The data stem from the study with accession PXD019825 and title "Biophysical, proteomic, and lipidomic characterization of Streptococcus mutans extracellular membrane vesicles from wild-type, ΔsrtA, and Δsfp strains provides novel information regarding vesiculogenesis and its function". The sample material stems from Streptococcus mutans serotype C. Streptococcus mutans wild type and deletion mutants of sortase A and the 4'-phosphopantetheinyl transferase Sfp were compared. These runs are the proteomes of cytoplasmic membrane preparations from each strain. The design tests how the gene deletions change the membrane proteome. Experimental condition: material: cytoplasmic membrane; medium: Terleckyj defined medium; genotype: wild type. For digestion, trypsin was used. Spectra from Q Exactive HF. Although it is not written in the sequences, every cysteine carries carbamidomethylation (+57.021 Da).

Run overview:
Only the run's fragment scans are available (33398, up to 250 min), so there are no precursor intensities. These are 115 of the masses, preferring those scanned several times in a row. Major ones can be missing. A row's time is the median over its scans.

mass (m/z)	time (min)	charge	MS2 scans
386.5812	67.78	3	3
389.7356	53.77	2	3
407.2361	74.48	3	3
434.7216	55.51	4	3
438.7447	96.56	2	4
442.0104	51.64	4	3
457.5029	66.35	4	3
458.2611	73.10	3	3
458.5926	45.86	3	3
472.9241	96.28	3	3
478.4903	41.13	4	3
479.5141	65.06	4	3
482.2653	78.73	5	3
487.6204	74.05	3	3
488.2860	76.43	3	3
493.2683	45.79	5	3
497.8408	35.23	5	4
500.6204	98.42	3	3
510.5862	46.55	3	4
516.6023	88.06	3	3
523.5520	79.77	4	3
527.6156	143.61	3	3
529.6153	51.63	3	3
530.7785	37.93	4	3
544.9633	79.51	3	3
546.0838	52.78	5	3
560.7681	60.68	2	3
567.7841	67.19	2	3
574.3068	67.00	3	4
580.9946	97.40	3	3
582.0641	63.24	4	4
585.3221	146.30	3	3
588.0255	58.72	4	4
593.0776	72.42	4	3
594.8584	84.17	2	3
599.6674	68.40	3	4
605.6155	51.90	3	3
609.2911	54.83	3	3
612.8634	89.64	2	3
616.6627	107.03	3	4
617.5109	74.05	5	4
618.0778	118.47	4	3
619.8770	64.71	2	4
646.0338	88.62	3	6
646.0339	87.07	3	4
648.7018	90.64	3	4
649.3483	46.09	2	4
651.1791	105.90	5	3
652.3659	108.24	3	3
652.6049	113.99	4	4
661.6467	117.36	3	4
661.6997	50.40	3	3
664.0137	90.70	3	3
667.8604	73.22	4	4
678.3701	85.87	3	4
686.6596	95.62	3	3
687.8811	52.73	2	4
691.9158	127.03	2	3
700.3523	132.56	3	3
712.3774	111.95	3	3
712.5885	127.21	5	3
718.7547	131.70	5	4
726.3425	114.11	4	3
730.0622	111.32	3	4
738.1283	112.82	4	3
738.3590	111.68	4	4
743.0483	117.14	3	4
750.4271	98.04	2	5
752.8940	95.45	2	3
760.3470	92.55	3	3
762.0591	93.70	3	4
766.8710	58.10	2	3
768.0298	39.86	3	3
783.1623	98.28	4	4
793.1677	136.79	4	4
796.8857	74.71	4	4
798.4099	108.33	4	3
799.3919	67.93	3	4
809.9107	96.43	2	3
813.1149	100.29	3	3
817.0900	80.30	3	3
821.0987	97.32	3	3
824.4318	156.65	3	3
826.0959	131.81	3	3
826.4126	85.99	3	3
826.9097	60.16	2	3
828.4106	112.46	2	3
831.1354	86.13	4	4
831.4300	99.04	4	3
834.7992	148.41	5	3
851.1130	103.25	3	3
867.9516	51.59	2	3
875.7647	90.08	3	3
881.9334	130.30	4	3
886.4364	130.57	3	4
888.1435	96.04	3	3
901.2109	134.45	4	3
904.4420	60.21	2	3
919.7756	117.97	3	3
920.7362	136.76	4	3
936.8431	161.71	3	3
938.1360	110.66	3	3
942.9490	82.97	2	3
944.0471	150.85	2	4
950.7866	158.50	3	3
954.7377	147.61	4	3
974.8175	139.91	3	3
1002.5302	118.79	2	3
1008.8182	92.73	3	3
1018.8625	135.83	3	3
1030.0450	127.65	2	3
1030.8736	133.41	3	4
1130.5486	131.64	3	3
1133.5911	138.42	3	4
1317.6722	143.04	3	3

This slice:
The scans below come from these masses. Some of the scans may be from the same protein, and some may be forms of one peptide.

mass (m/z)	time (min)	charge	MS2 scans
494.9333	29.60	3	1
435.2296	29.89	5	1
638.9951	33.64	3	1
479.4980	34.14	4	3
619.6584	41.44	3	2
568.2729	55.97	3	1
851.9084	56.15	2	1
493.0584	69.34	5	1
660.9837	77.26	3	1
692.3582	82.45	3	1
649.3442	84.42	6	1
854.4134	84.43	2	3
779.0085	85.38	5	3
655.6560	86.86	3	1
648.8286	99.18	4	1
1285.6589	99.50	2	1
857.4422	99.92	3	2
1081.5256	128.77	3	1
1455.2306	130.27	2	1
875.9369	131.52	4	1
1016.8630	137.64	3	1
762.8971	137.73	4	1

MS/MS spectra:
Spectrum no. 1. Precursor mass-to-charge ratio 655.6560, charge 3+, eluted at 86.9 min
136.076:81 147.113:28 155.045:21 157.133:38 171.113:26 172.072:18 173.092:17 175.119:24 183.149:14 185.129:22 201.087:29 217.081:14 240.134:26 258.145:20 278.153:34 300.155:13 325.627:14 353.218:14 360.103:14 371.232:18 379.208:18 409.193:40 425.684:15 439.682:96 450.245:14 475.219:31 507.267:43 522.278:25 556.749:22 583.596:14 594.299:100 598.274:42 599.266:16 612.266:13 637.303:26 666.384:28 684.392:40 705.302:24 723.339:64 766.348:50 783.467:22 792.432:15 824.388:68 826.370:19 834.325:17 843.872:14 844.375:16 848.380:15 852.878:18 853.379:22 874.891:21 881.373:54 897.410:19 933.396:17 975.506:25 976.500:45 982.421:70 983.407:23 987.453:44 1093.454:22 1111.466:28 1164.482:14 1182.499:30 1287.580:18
Proposed sequence: EKLIEAVAETDEDLMMK
Reliability: almost certain, 99%
Annotation:
147.11,y1
240.13,b2-H2O
258.15,b2
278.15,y2
300.16,int(EAV)
353.22,b3-H2O
360.10,int(DED)
371.23,b3
409.19,y3
522.28,y4
637.30,y5
666.38,b6-H2O
684.39,b6
766.35,y6
783.47,b7
881.37,y7
982.42,y8
1093.45,y9-H2O
1111.47,y9
1164.48,y10-H2O
1182.50,y10

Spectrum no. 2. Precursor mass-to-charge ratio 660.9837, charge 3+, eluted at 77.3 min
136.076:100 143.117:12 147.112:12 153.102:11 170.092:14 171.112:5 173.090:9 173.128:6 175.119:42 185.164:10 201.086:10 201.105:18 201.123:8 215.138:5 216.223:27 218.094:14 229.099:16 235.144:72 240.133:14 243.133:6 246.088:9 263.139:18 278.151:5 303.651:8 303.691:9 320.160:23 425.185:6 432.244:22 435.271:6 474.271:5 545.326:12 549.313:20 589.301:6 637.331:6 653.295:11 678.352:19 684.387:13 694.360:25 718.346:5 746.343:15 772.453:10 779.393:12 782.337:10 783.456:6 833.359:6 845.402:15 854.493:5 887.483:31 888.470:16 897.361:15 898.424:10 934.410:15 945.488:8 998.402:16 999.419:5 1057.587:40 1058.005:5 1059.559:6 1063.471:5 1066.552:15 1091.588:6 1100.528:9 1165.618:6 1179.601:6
Relative to scan 1, the neutral mass is about 15.98 Da heavier. Recurring here: that scan's b6, b7, y1 and y2. Moved by the same mass: scan 1's y3 to 425.19, y5 to 653.30, y6 to 782.34, y7 to 897.36, y8 to 998.40.
Proposed sequence: EKLIEAVAETDEDLM[Oxidation]MK
Reliability: highly likely, 85%
Next best: none of these [less likely, 15%]
Annotation:
147.11,y1
240.13,b2-H2O
278.15,y2
425.19,y3
474.27,y4-CH4SO
589.30,y5-CH4SO
653.30,y5
684.39,b6
782.34,y6
783.46,b7
854.49,b8
897.36,y7
934.41,y8-CH4SO
998.40,y8
Probably mixed in: YVGLDGAVIGIDK (2+), giving b2 263.14, b3 320.16, y4 432.24, y5 545.33, y8 772.45, b9 888.47, y11 1057.59

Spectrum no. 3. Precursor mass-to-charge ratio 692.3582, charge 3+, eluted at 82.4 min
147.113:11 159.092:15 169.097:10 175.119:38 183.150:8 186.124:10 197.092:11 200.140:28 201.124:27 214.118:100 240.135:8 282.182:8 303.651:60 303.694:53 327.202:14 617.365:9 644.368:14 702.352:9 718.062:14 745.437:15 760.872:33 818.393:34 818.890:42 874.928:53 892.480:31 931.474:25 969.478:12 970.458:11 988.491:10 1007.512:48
Proposed sequence: VNIIDTPGHVDFTIEVQR, carrying a sodium ion in place of a proton (+21.982 Da) at an undetermined site
Reliability: highly likely, 90%
Annotation:
175.12,y1
186.12,a2
197.09,b2-NH3
214.12,b2
327.20,b3
644.37,y5
818.39,y14 2+
818.89,y14 2+ 13C
874.93,y15 2+
892.48,y7
931.47,y16 2+
969.48,b9
988.49,y17 2+
1007.51,y8

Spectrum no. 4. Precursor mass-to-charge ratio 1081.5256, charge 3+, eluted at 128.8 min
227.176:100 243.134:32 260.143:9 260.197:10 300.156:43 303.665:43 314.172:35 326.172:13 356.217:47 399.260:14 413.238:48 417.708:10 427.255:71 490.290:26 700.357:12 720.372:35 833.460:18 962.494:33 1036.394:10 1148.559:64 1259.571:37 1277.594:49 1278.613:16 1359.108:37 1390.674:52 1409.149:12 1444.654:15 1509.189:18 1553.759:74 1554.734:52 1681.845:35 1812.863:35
Proposed sequence: LIEAVAETDEDLMMKYLEGEEITETELK
Reliability: almost certain, 99%
Annotation:
227.18,b2
243.13,int(IE)
260.14,int(MK)
260.20,y2
300.16,int(EAV)
314.17,int(IEA)
356.22,b3
399.26,a4
413.24,int(IEAV)
427.26,b4
490.29,y4
720.37,y6
833.46,y7
962.49,y8
1148.56,y10
1277.59,y11
1359.11,y23 2+
1390.67,y12
1553.76,y13
1681.85,y14
1812.86,y15

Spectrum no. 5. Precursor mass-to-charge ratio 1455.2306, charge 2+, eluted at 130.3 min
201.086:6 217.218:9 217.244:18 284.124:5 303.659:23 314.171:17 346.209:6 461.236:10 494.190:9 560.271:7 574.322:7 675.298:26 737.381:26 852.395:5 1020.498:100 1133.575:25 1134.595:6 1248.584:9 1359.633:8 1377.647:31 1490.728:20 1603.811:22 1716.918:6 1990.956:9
Proposed sequence: AEIYTNDLGTDILIEDIPADYLDQAK
Reliability: highly likely, 90%
Annotation:
201.09,b2
284.12,int(PAD)
314.17,b3
346.21,y3
461.24,y4
494.19,int(YTND)
560.27,b5-H2O
574.32,y5
675.30,b6-NH3
737.38,y6
852.40,y7
1020.50,y9
1133.58,y10
1359.63,y12-H2O
1377.65,y12
1490.73,y13
1603.81,y14
1716.92,y15

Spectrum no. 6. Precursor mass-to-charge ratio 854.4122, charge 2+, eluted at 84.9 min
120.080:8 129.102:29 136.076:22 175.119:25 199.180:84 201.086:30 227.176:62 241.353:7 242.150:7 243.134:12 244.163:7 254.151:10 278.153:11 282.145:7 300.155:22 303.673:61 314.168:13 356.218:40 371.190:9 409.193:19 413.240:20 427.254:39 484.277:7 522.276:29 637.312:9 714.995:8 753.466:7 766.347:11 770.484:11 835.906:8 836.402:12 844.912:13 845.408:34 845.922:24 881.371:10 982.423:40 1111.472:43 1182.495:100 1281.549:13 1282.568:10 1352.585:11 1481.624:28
Compared with scan 1, the neutral mass is about 257.14 Da lighter. Recurring here: scan 1's y3, y4, y5, y6, y7, y8, y9 and y10. Shifted by that mass: that scan's b6 to 427.25 (b4 here).
Proposed sequence: LIEAVAETDEDLMMK
Reliability: almost certain, 99%
Annotation:
129.10,y1-H2O
199.18,a2
201.09,int(EA)
227.18,b2
242.15,int(AVA)
243.13,int(IE)
278.15,y2
282.15,int(EAV-H2O)
300.16,int(EAV)
314.17,int(IEA)
356.22,b3
371.19,int(EAVA)
409.19,y3
413.24,int(IEAV)
427.25,b4
522.28,y4
637.31,y5
766.35,y6
845.41,precursor-H2O 2+
881.37,y7
982.42,y8
1111.47,y9
1182.50,y10
1281.55,y11
1352.59,y12
1481.62,y13

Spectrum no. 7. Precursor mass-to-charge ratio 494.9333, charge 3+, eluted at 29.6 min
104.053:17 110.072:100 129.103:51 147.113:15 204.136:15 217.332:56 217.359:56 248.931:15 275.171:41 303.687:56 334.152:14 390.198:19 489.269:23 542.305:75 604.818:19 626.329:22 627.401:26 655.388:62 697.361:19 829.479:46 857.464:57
Proposed sequence: TRNIGIMAHVDAGK
Reliability: almost certain, 99%
Annotation:
104.05,imm M
110.07,imm H
129.10,y1-H2O
147.11,y1
204.14,y2
275.17,y3
390.20,y4
489.27,y5
542.31,b5
604.82,b11 2+
626.33,y6
655.39,b6
697.36,y7
857.46,b8

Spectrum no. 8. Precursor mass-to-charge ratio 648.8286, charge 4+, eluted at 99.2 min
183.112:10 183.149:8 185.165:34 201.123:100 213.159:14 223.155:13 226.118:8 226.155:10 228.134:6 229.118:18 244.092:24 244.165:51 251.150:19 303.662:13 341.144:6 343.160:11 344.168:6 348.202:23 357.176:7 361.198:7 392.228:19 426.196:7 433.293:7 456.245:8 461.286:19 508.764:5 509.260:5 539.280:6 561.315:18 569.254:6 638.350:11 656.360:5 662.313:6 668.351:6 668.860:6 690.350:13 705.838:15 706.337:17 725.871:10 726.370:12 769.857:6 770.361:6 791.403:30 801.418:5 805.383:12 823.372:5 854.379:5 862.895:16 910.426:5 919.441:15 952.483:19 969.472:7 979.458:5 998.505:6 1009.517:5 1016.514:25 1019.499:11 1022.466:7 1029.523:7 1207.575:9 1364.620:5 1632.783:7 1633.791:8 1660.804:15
Proposed sequence: VLDGAVTVLDAQSGVEPQTETVWR + a sodium ion in place of a proton (+21.982 Da) (site open)
Reliability: highly likely, 90%
Annotation:
185.17,a2
213.16,b2
228.13,int(GAV)
244.09,int(DGA)
343.16,int(DGAV)
344.17,y2-NH3
357.18,int(LDGA)
361.20,y2
456.25,b5
508.76,y8 2+
509.26,y8 2+ 13C
561.32,y4
638.35,b7-H2O
656.36,b7
662.31,y11 2+
690.35,y5
705.84,y12 2+
706.34,y12 2+ 13C
769.86,y13 2+
770.36,y13 2+ 13C
791.40,y6
805.38,y14 2+
854.38,y15-NH3 2+
862.90,y15 2+
910.43,y16-H2O 2+
919.44,y16 2+
998.51,y8-H2O
1016.51,y8
1019.50,y18 2+

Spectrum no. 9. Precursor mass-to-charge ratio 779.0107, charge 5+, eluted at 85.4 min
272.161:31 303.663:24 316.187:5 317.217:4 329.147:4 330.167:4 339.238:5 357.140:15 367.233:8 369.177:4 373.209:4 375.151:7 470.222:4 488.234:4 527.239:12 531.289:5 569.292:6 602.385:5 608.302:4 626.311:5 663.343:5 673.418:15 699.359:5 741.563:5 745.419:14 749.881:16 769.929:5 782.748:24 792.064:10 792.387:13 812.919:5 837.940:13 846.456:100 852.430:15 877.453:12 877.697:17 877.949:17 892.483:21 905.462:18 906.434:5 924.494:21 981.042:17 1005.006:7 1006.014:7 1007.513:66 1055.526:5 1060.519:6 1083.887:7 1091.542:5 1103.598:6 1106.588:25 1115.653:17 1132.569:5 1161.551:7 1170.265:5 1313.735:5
Proposed sequence: GITITSAATTAQWKDHRVNIIDTPGHVDFTIEVQR
Reliability: highly likely, 90%
Annotation:
272.16,b3
316.19,int(TIT)
330.17,int(IDT)
367.23,b4-H2O
373.21,y6 2+
531.29,y4
699.36,y12 2+
745.42,y6
749.88,y13 2+
782.75,y20 3+
892.48,y7
1007.51,y8
1106.59,y9

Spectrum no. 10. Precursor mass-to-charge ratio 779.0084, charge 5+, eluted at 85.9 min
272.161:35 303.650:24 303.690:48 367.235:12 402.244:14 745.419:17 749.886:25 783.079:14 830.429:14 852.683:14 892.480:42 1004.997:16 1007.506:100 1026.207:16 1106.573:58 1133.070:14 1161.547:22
Same precursor as scan 9. Recurring here: scan 9's b3, y6, y7, y8, y9 and y13 2+.
Proposed sequence: GITITSAATTAQWKDHRVNIIDTPGHVDFTIEVQR
Reliability: about even, 60%
Next best: none of these [about even, 40%]
Annotation:
272.16,b3
367.24,b4-H2O
402.24,y3
745.42,y6
749.89,y13 2+
892.48,y7
1007.51,y8
1106.57,y9

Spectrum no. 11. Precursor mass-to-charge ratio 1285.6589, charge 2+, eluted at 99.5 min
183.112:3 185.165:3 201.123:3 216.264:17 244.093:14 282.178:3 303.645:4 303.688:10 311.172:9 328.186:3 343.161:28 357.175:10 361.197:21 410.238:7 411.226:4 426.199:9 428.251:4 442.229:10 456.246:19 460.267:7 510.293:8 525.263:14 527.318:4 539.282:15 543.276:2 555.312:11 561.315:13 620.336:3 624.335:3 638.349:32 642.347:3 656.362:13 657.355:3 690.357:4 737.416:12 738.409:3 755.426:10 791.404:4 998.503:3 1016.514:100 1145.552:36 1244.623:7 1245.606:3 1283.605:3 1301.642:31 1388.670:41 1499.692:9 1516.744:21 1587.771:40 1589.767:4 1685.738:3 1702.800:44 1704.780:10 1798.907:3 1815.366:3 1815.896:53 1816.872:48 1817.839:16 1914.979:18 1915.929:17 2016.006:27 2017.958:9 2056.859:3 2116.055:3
Relative to scan 8, the neutral mass is about 21.98 Da lighter. Shared peaks include that scan's b5, b7, y2, y4, y5, y6 and y8.
Proposed sequence: VLDGAVTVLDAQSGVEPQTETVWR
Reliability: almost certain, 99%
Annotation:
183.11,int(VT-H2O)
185.17,a2
201.12,int(VT)
244.09,int(DGA)
328.19,b3
343.16,int(DGAV)
357.18,int(LDGA)
361.20,y2
428.25,a5
456.25,b5
460.27,y3
527.32,a6
555.31,b6
561.32,y4
638.35,b7-H2O
656.36,b7
690.36,y5
737.42,b8-H2O
755.43,b8
791.40,y6
998.50,y8-H2O
1016.51,y8
1145.55,y9
1244.62,y10
1301.64,y11
1388.67,y12
1499.69,y13-NH3
1516.74,y13
1587.77,y14
1702.80,y15
1815.90,y16
1914.98,y17
2016.01,y18

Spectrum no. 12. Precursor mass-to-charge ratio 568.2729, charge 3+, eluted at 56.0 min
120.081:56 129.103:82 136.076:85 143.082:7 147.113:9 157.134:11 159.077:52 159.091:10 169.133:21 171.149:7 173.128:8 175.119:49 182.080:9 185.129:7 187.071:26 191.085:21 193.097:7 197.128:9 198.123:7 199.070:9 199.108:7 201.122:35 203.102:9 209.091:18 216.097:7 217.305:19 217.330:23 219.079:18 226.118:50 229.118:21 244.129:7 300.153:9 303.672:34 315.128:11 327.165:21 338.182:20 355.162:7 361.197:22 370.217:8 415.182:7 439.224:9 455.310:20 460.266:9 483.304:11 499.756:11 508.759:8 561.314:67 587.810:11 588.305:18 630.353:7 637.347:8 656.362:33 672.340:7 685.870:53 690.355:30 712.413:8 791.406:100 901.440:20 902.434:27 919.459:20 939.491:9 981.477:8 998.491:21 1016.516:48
Compared with scan 11, the neutral mass is about 867.51 Da lighter. The peaks in common include that scan's y2, y3, y4, y5, y6 and y8.
Proposed sequence: DAQSGVEPQTETVWR
Reliability: almost certain, 99%
Annotation:
159.08,a2
159.09,imm W
175.12,y1
187.07,b2
226.12,int(SGV-H2O)
244.13,int(SGV)
315.13,b3
327.17,int(PQT)
355.16,int(EPQ)
361.20,y2
460.27,y3
499.76,y8-H2O 2+
508.76,y8 2+
561.31,y4
672.34,y5-H2O
690.36,y5
791.41,y6
902.43,y7-NH3
919.46,y7
1016.52,y8

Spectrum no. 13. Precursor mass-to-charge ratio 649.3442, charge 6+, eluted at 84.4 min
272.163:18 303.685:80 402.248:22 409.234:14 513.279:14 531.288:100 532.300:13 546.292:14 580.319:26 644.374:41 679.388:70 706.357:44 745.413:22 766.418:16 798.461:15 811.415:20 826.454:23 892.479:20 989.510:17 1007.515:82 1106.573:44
The same neutral mass as scan 9, at another charge. Shared peaks include scan 9's b3, y4, y6, y7, y8 and y9.
Proposed sequence: GITITSAATTAQWKDHRVNIIDTPGHVDFTIEVQR
Reliability: about even, 60%
Next best: none of these [about even, 40%]
Annotation:
272.16,b3
402.25,y3
513.28,y4-H2O
531.29,y4
644.37,b7
745.41,y6
892.48,y7
989.51,y8-H2O
1007.52,y8
1106.57,y9

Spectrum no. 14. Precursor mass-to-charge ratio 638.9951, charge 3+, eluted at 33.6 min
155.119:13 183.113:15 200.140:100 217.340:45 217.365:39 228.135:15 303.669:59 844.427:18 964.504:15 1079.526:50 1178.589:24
Proposed sequence: NIGIMAHVDAGKTTTTER
Reliability: about even, 60%
Next best: none of these [about even, 40%]
Annotation:
200.14,a2
228.14,b2
844.43,y16 2+
964.50,y9
1079.53,b11
1178.59,y11

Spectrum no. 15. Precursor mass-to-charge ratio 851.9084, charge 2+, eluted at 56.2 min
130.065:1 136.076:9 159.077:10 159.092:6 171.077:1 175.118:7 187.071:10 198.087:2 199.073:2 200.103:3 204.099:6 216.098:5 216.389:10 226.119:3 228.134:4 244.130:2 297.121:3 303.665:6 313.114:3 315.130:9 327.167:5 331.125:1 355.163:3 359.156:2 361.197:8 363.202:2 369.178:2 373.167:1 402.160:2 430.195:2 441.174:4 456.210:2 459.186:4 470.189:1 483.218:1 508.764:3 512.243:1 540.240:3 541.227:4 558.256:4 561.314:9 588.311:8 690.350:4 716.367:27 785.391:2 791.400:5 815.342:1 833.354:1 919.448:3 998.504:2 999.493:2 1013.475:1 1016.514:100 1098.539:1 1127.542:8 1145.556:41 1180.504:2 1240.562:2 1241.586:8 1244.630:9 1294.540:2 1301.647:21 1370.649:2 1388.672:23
Same neutral mass as scan 12, in a different charge state and at about the same time. Shared peaks include that scan's y1, y2, y4, y5, y6, y7, y8 and y8 2+.
Proposed sequence: DAQSGVEPQTETVWR
Reliability: almost certain, 99%
Annotation:
159.08,a2
159.09,imm W
175.12,y1
187.07,b2
198.09,int(QS-H2O)
200.10,int(AQ)
216.10,int(QS)
226.12,int(PQ)
244.13,int(SGV)
297.12,b3-H2O
315.13,b3
327.17,int(PQT)
355.16,int(EPQ)
359.16,int(QTE)
361.20,y2
402.16,b4
441.17,b5-H2O
456.21,int(EPQT)
459.19,b5
508.76,y8 2+
540.24,b6-H2O
541.23,b6-NH3
558.26,b6
561.31,y4
690.35,y5
785.39,y14-H2O 2+
791.40,y6
919.45,y7
998.50,y8-H2O
999.49,y8-NH3
1016.51,y8
1127.54,y9-H2O
1145.56,y9
1244.63,y10
1301.65,y11
1370.65,y12-H2O
1388.67,y12

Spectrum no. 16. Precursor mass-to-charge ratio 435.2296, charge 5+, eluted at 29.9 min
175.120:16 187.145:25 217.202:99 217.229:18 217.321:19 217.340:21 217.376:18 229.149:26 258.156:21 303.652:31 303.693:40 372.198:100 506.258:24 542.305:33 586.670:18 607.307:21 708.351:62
Proposed sequence: TRNIGIMAHVDAGKTTTTER
Reliability: highly likely, 90%
Annotation:
175.12,y1
258.16,b2
372.20,b3
506.26,y4
542.31,b5
607.31,y5
708.35,y6

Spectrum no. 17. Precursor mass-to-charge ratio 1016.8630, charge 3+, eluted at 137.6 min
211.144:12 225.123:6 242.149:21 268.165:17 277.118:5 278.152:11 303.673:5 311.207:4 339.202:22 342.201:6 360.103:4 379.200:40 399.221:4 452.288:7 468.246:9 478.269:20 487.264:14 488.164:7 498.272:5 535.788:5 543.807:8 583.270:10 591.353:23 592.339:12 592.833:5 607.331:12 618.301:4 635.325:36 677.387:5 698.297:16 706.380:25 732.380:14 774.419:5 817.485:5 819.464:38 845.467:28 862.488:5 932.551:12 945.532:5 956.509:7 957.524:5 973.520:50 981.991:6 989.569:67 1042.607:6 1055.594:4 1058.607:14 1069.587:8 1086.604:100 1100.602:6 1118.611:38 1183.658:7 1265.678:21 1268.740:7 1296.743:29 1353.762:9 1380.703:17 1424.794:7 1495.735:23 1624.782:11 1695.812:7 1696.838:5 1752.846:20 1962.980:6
Proposed sequence: LQANAHPIQLPIGAEDDFEGIIDLVTMK
Reliability: almost certain, 99%
Annotation:
211.14,int(PI)
225.12,b2-NH3
242.15,b2
268.17,int(PIG)
277.12,int(FE)
278.15,y2
339.20,int(PIQ)
342.20,int(IID)
360.10,int(EDD)
379.20,y3
399.22,int(GIID)
452.29,int(PIQL)
468.25,int(PIGAE)
478.27,y4
487.26,b9 2+
498.27,b5
543.81,b10 2+
583.27,int(PIGAED)
591.35,y5
607.33,a6
618.30,b6-NH3
635.33,b6
677.39,b13 2+
706.38,y6
732.38,b7
819.46,y7
845.47,b8
932.55,y8
945.53,a9
973.52,b9
981.99,y18 2+
989.57,y9
1058.61,a10
1069.59,b10-NH3
1086.60,b10
1100.60,y10-H2O
1118.61,y10
1183.66,b11
1265.68,y11
1268.74,a12
1296.74,b12
1353.76,b13
1380.70,y12
1424.79,b14
1495.74,y13
1624.78,y14
1695.81,y15
1752.85,y16
1962.98,y18

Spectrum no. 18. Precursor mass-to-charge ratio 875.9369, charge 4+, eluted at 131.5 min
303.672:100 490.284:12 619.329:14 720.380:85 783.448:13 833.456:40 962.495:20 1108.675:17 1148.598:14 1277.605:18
Proposed sequence: EKLIEAVAETDEDLMMKYLEGEEITETELK via the M+1 peak
Reliability: about even, 60%
Next best: none of these [about even, 40%]
Annotation:
490.28,y4
619.33,y5
720.38,y6
783.45,b7
833.46,y7
962.50,y8
1277.61,y11

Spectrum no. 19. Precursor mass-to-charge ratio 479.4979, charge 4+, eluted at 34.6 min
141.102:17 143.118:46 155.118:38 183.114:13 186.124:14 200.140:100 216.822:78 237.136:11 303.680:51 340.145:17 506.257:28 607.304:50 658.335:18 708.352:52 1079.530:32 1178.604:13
Against scan 16, this peptide measures about 257.15 Da lighter. Recurring here: that scan's y4, y5 and y6.
Proposed sequence: NIGIMAHVDAGKTTTTER
Reliability: highly likely, 90%
Annotation:
186.12,int(GK)
200.14,a2
237.14,int(HV)
340.15,int(MAH)
506.26,y4
607.30,y5
658.34,y12 2+
708.35,y6
1079.53,b11
1178.60,y11

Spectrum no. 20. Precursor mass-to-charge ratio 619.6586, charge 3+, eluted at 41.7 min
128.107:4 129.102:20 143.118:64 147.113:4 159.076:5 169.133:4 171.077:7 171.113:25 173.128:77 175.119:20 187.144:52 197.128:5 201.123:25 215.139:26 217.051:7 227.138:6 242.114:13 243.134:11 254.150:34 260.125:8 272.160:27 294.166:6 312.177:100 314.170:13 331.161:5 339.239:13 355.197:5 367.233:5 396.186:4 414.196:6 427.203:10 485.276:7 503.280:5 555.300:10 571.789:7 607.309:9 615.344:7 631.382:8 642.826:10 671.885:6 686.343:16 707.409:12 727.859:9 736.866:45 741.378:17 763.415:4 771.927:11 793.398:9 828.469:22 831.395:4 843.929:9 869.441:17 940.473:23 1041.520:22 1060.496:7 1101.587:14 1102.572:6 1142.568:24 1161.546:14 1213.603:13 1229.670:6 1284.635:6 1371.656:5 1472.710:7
Proposed sequence: GITITSAATTAQWKDHR
Reliability: almost certain, 99%
Annotation:
143.12,a2
159.08,int(SA)
171.11,b2
175.12,y1
187.14,int(IT-CO)
197.13,int(IT-H2O)
215.14,int(IT)
242.11,int(TSA-H2O)
254.15,b3-H2O
260.13,int(TSA)
272.16,b3
294.17,y2-H2O
312.18,y2
331.16,int(TSAA)
367.23,b4-H2O
427.20,y3
555.30,y4
571.79,y9 2+
607.31,y10 2+
642.83,y11 2+
686.34,y12 2+
727.86,y13-H2O 2+
736.87,y13 2+
741.38,y5
793.40,y14 2+
843.93,y15 2+
869.44,y6
940.47,y7
1041.52,y8
1142.57,y9
1213.60,y10
1284.64,y11
1472.71,y13

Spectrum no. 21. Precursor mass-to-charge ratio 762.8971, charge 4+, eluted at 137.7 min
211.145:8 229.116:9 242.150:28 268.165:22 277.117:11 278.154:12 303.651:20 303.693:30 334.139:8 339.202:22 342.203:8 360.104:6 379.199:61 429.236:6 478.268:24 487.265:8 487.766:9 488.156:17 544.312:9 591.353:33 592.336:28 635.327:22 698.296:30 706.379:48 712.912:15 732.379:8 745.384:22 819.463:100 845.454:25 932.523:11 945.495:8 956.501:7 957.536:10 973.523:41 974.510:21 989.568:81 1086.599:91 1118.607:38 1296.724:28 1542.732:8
The same neutral mass as scan 17, in a different charge state and at about the same time. Recurring here: that scan's y2, y3, y4, y5, y6, y7, y9 and y10.
Proposed sequence: LQANAHPIQLPIGAEDDFEGIIDLVTMK
Reliability: almost certain, 99%
Annotation:
211.15,int(PI)
229.12,int(ID)
242.15,b2
268.17,int(PIG)
277.12,int(FE)
278.15,y2
334.14,int(FEG)
339.20,int(PIQ)
342.20,int(IID)
360.10,int(EDD)
379.20,y3
429.24,int(DLVT)
478.27,y4
487.27,b9 2+
487.77,b9 2+ 13C
591.35,y5
592.34,b11 2+
635.33,b6
706.38,y6
712.91,b14 2+
732.38,b7
819.46,y7
845.45,b8
956.50,b9-NH3
973.52,b9
989.57,y9
1086.60,b10
1118.61,y10
1296.72,b12

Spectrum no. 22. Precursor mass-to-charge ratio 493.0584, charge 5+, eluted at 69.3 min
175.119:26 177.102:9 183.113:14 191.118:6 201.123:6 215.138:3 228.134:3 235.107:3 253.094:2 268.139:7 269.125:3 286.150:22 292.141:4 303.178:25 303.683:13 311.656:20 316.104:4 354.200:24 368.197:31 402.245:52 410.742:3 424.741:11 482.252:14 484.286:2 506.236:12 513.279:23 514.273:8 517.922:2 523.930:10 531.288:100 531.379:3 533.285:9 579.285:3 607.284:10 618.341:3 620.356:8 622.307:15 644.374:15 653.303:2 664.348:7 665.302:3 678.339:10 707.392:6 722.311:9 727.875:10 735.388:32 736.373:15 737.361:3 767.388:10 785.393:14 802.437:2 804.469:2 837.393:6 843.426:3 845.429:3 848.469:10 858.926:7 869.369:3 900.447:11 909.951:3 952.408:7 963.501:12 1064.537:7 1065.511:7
Proposed sequence: DHRVNIIDTPGHVDFTIEVQR
Reliability: almost certain, 99%
Annotation:
175.12,y1
215.14,int(TI)
228.13,int(NI)
253.09,b2
286.15,y2-NH3
292.14,int(PGH)
303.18,y2
311.66,b5 2+
368.20,b6 2+
402.25,y3
424.74,b7 2+
482.25,b8 2+
506.24,int(PGHVD)
513.28,y4-H2O
523.93,b14 3+
531.29,y4
622.31,b5
644.37,y5
653.30,int(PGHVDF)
678.34,b12 2+
707.39,a6
727.88,b13 2+
735.39,b6
785.39,b14 2+
848.47,b7
858.93,b15 2+
900.45,b16-H2O 2+
963.50,b8
1064.54,b9

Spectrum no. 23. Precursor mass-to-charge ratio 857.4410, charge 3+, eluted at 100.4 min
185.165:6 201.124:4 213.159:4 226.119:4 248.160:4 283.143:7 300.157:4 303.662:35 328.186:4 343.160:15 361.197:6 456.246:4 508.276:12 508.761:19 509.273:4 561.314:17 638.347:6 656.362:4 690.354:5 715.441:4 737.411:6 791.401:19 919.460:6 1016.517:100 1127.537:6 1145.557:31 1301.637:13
Same neutral mass as scan 11, in a different charge state. The peaks in common include scan 11's b7, y2, y4, y5, y6, y8, y9 and y11.
Proposed sequence: VLDGAVTVLDAQSGVEPQTETVWR
Reliability: almost certain, 99%
Annotation:
185.17,a2
201.12,int(VT)
213.16,b2
226.12,int(PQ)
300.16,int(LDA)
328.19,b3
343.16,int(DGAV)
361.20,y2
456.25,b5
508.76,y8 2+
561.31,y4
638.35,b7-H2O
656.36,b7
690.35,y5
737.41,b8-H2O
791.40,y6
919.46,y7
1016.52,y8
1127.54,y9-H2O
1145.56,y9
1301.64,y11

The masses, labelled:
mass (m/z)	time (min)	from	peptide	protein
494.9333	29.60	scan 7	TRNIGIMAHVDAGK	fusA
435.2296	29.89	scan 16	TRNIGIMAHVDAGKTTTTER	fusA
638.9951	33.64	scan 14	NIGIMAHVDAGKTTTTER (uncertain)	fusA, if the peptide is right
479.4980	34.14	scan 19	NIGIMAHVDAGKTTTTER	fusA
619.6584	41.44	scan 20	GITITSAATTAQWKDHR	fusA
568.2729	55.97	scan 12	DAQSGVEPQTETVWR	fusA
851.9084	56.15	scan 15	DAQSGVEPQTETVWR	fusA
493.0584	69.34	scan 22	DHRVNIIDTPGHVDFTIEVQR	fusA
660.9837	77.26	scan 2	EKLIEAVAETDEDLM[Oxidation]MK	fusA
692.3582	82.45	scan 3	VNIIDTPGHVDFTIEVQR plus a sodium ion in place of a proton (+21.982 Da), site not determined	fusA
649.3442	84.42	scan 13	GITITSAATTAQWKDHRVNIIDTPGHVDFTIEVQR (uncertain)	fusA, if the peptide is right
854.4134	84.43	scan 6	LIEAVAETDEDLMMK	fusA
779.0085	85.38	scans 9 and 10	GITITSAATTAQWKDHRVNIIDTPGHVDFTIEVQR	fusA
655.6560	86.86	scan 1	EKLIEAVAETDEDLMMK	fusA
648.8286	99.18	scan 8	VLDGAVTVLDAQSGVEPQTETVWR and a sodium ion in place of a proton (+21.982 Da), position not fixed by the fragments	fusA
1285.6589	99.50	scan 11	VLDGAVTVLDAQSGVEPQTETVWR	fusA
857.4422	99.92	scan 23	VLDGAVTVLDAQSGVEPQTETVWR	fusA
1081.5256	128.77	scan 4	LIEAVAETDEDLMMKYLEGEEITETELK	fusA
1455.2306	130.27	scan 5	AEIYTNDLGTDILIEDIPADYLDQAK	fusA
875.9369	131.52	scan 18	EKLIEAVAETDEDLMMKYLEGEEITETELK via the M+1 peak (uncertain)	fusA, if the peptide is right
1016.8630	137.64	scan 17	LQANAHPIQLPIGAEDDFEGIIDLVTMK	fusA
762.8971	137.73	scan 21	LQANAHPIQLPIGAEDDFEGIIDLVTMK	fusA

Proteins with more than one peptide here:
- Scans 1, 2, 3, 4, 5, 6, 7, 8, 9, 11, 12, 15, 16, 17, 19, 20, 21, 22 and 23: 14 peptides of Elongation factor G (fusA, Q8DVV4). These scans cover residues 10-29, 60-94, 98-121, 155-208 and 212-241 of its 693 residues. Scans 10, 13, 14 and 18 may belong here too.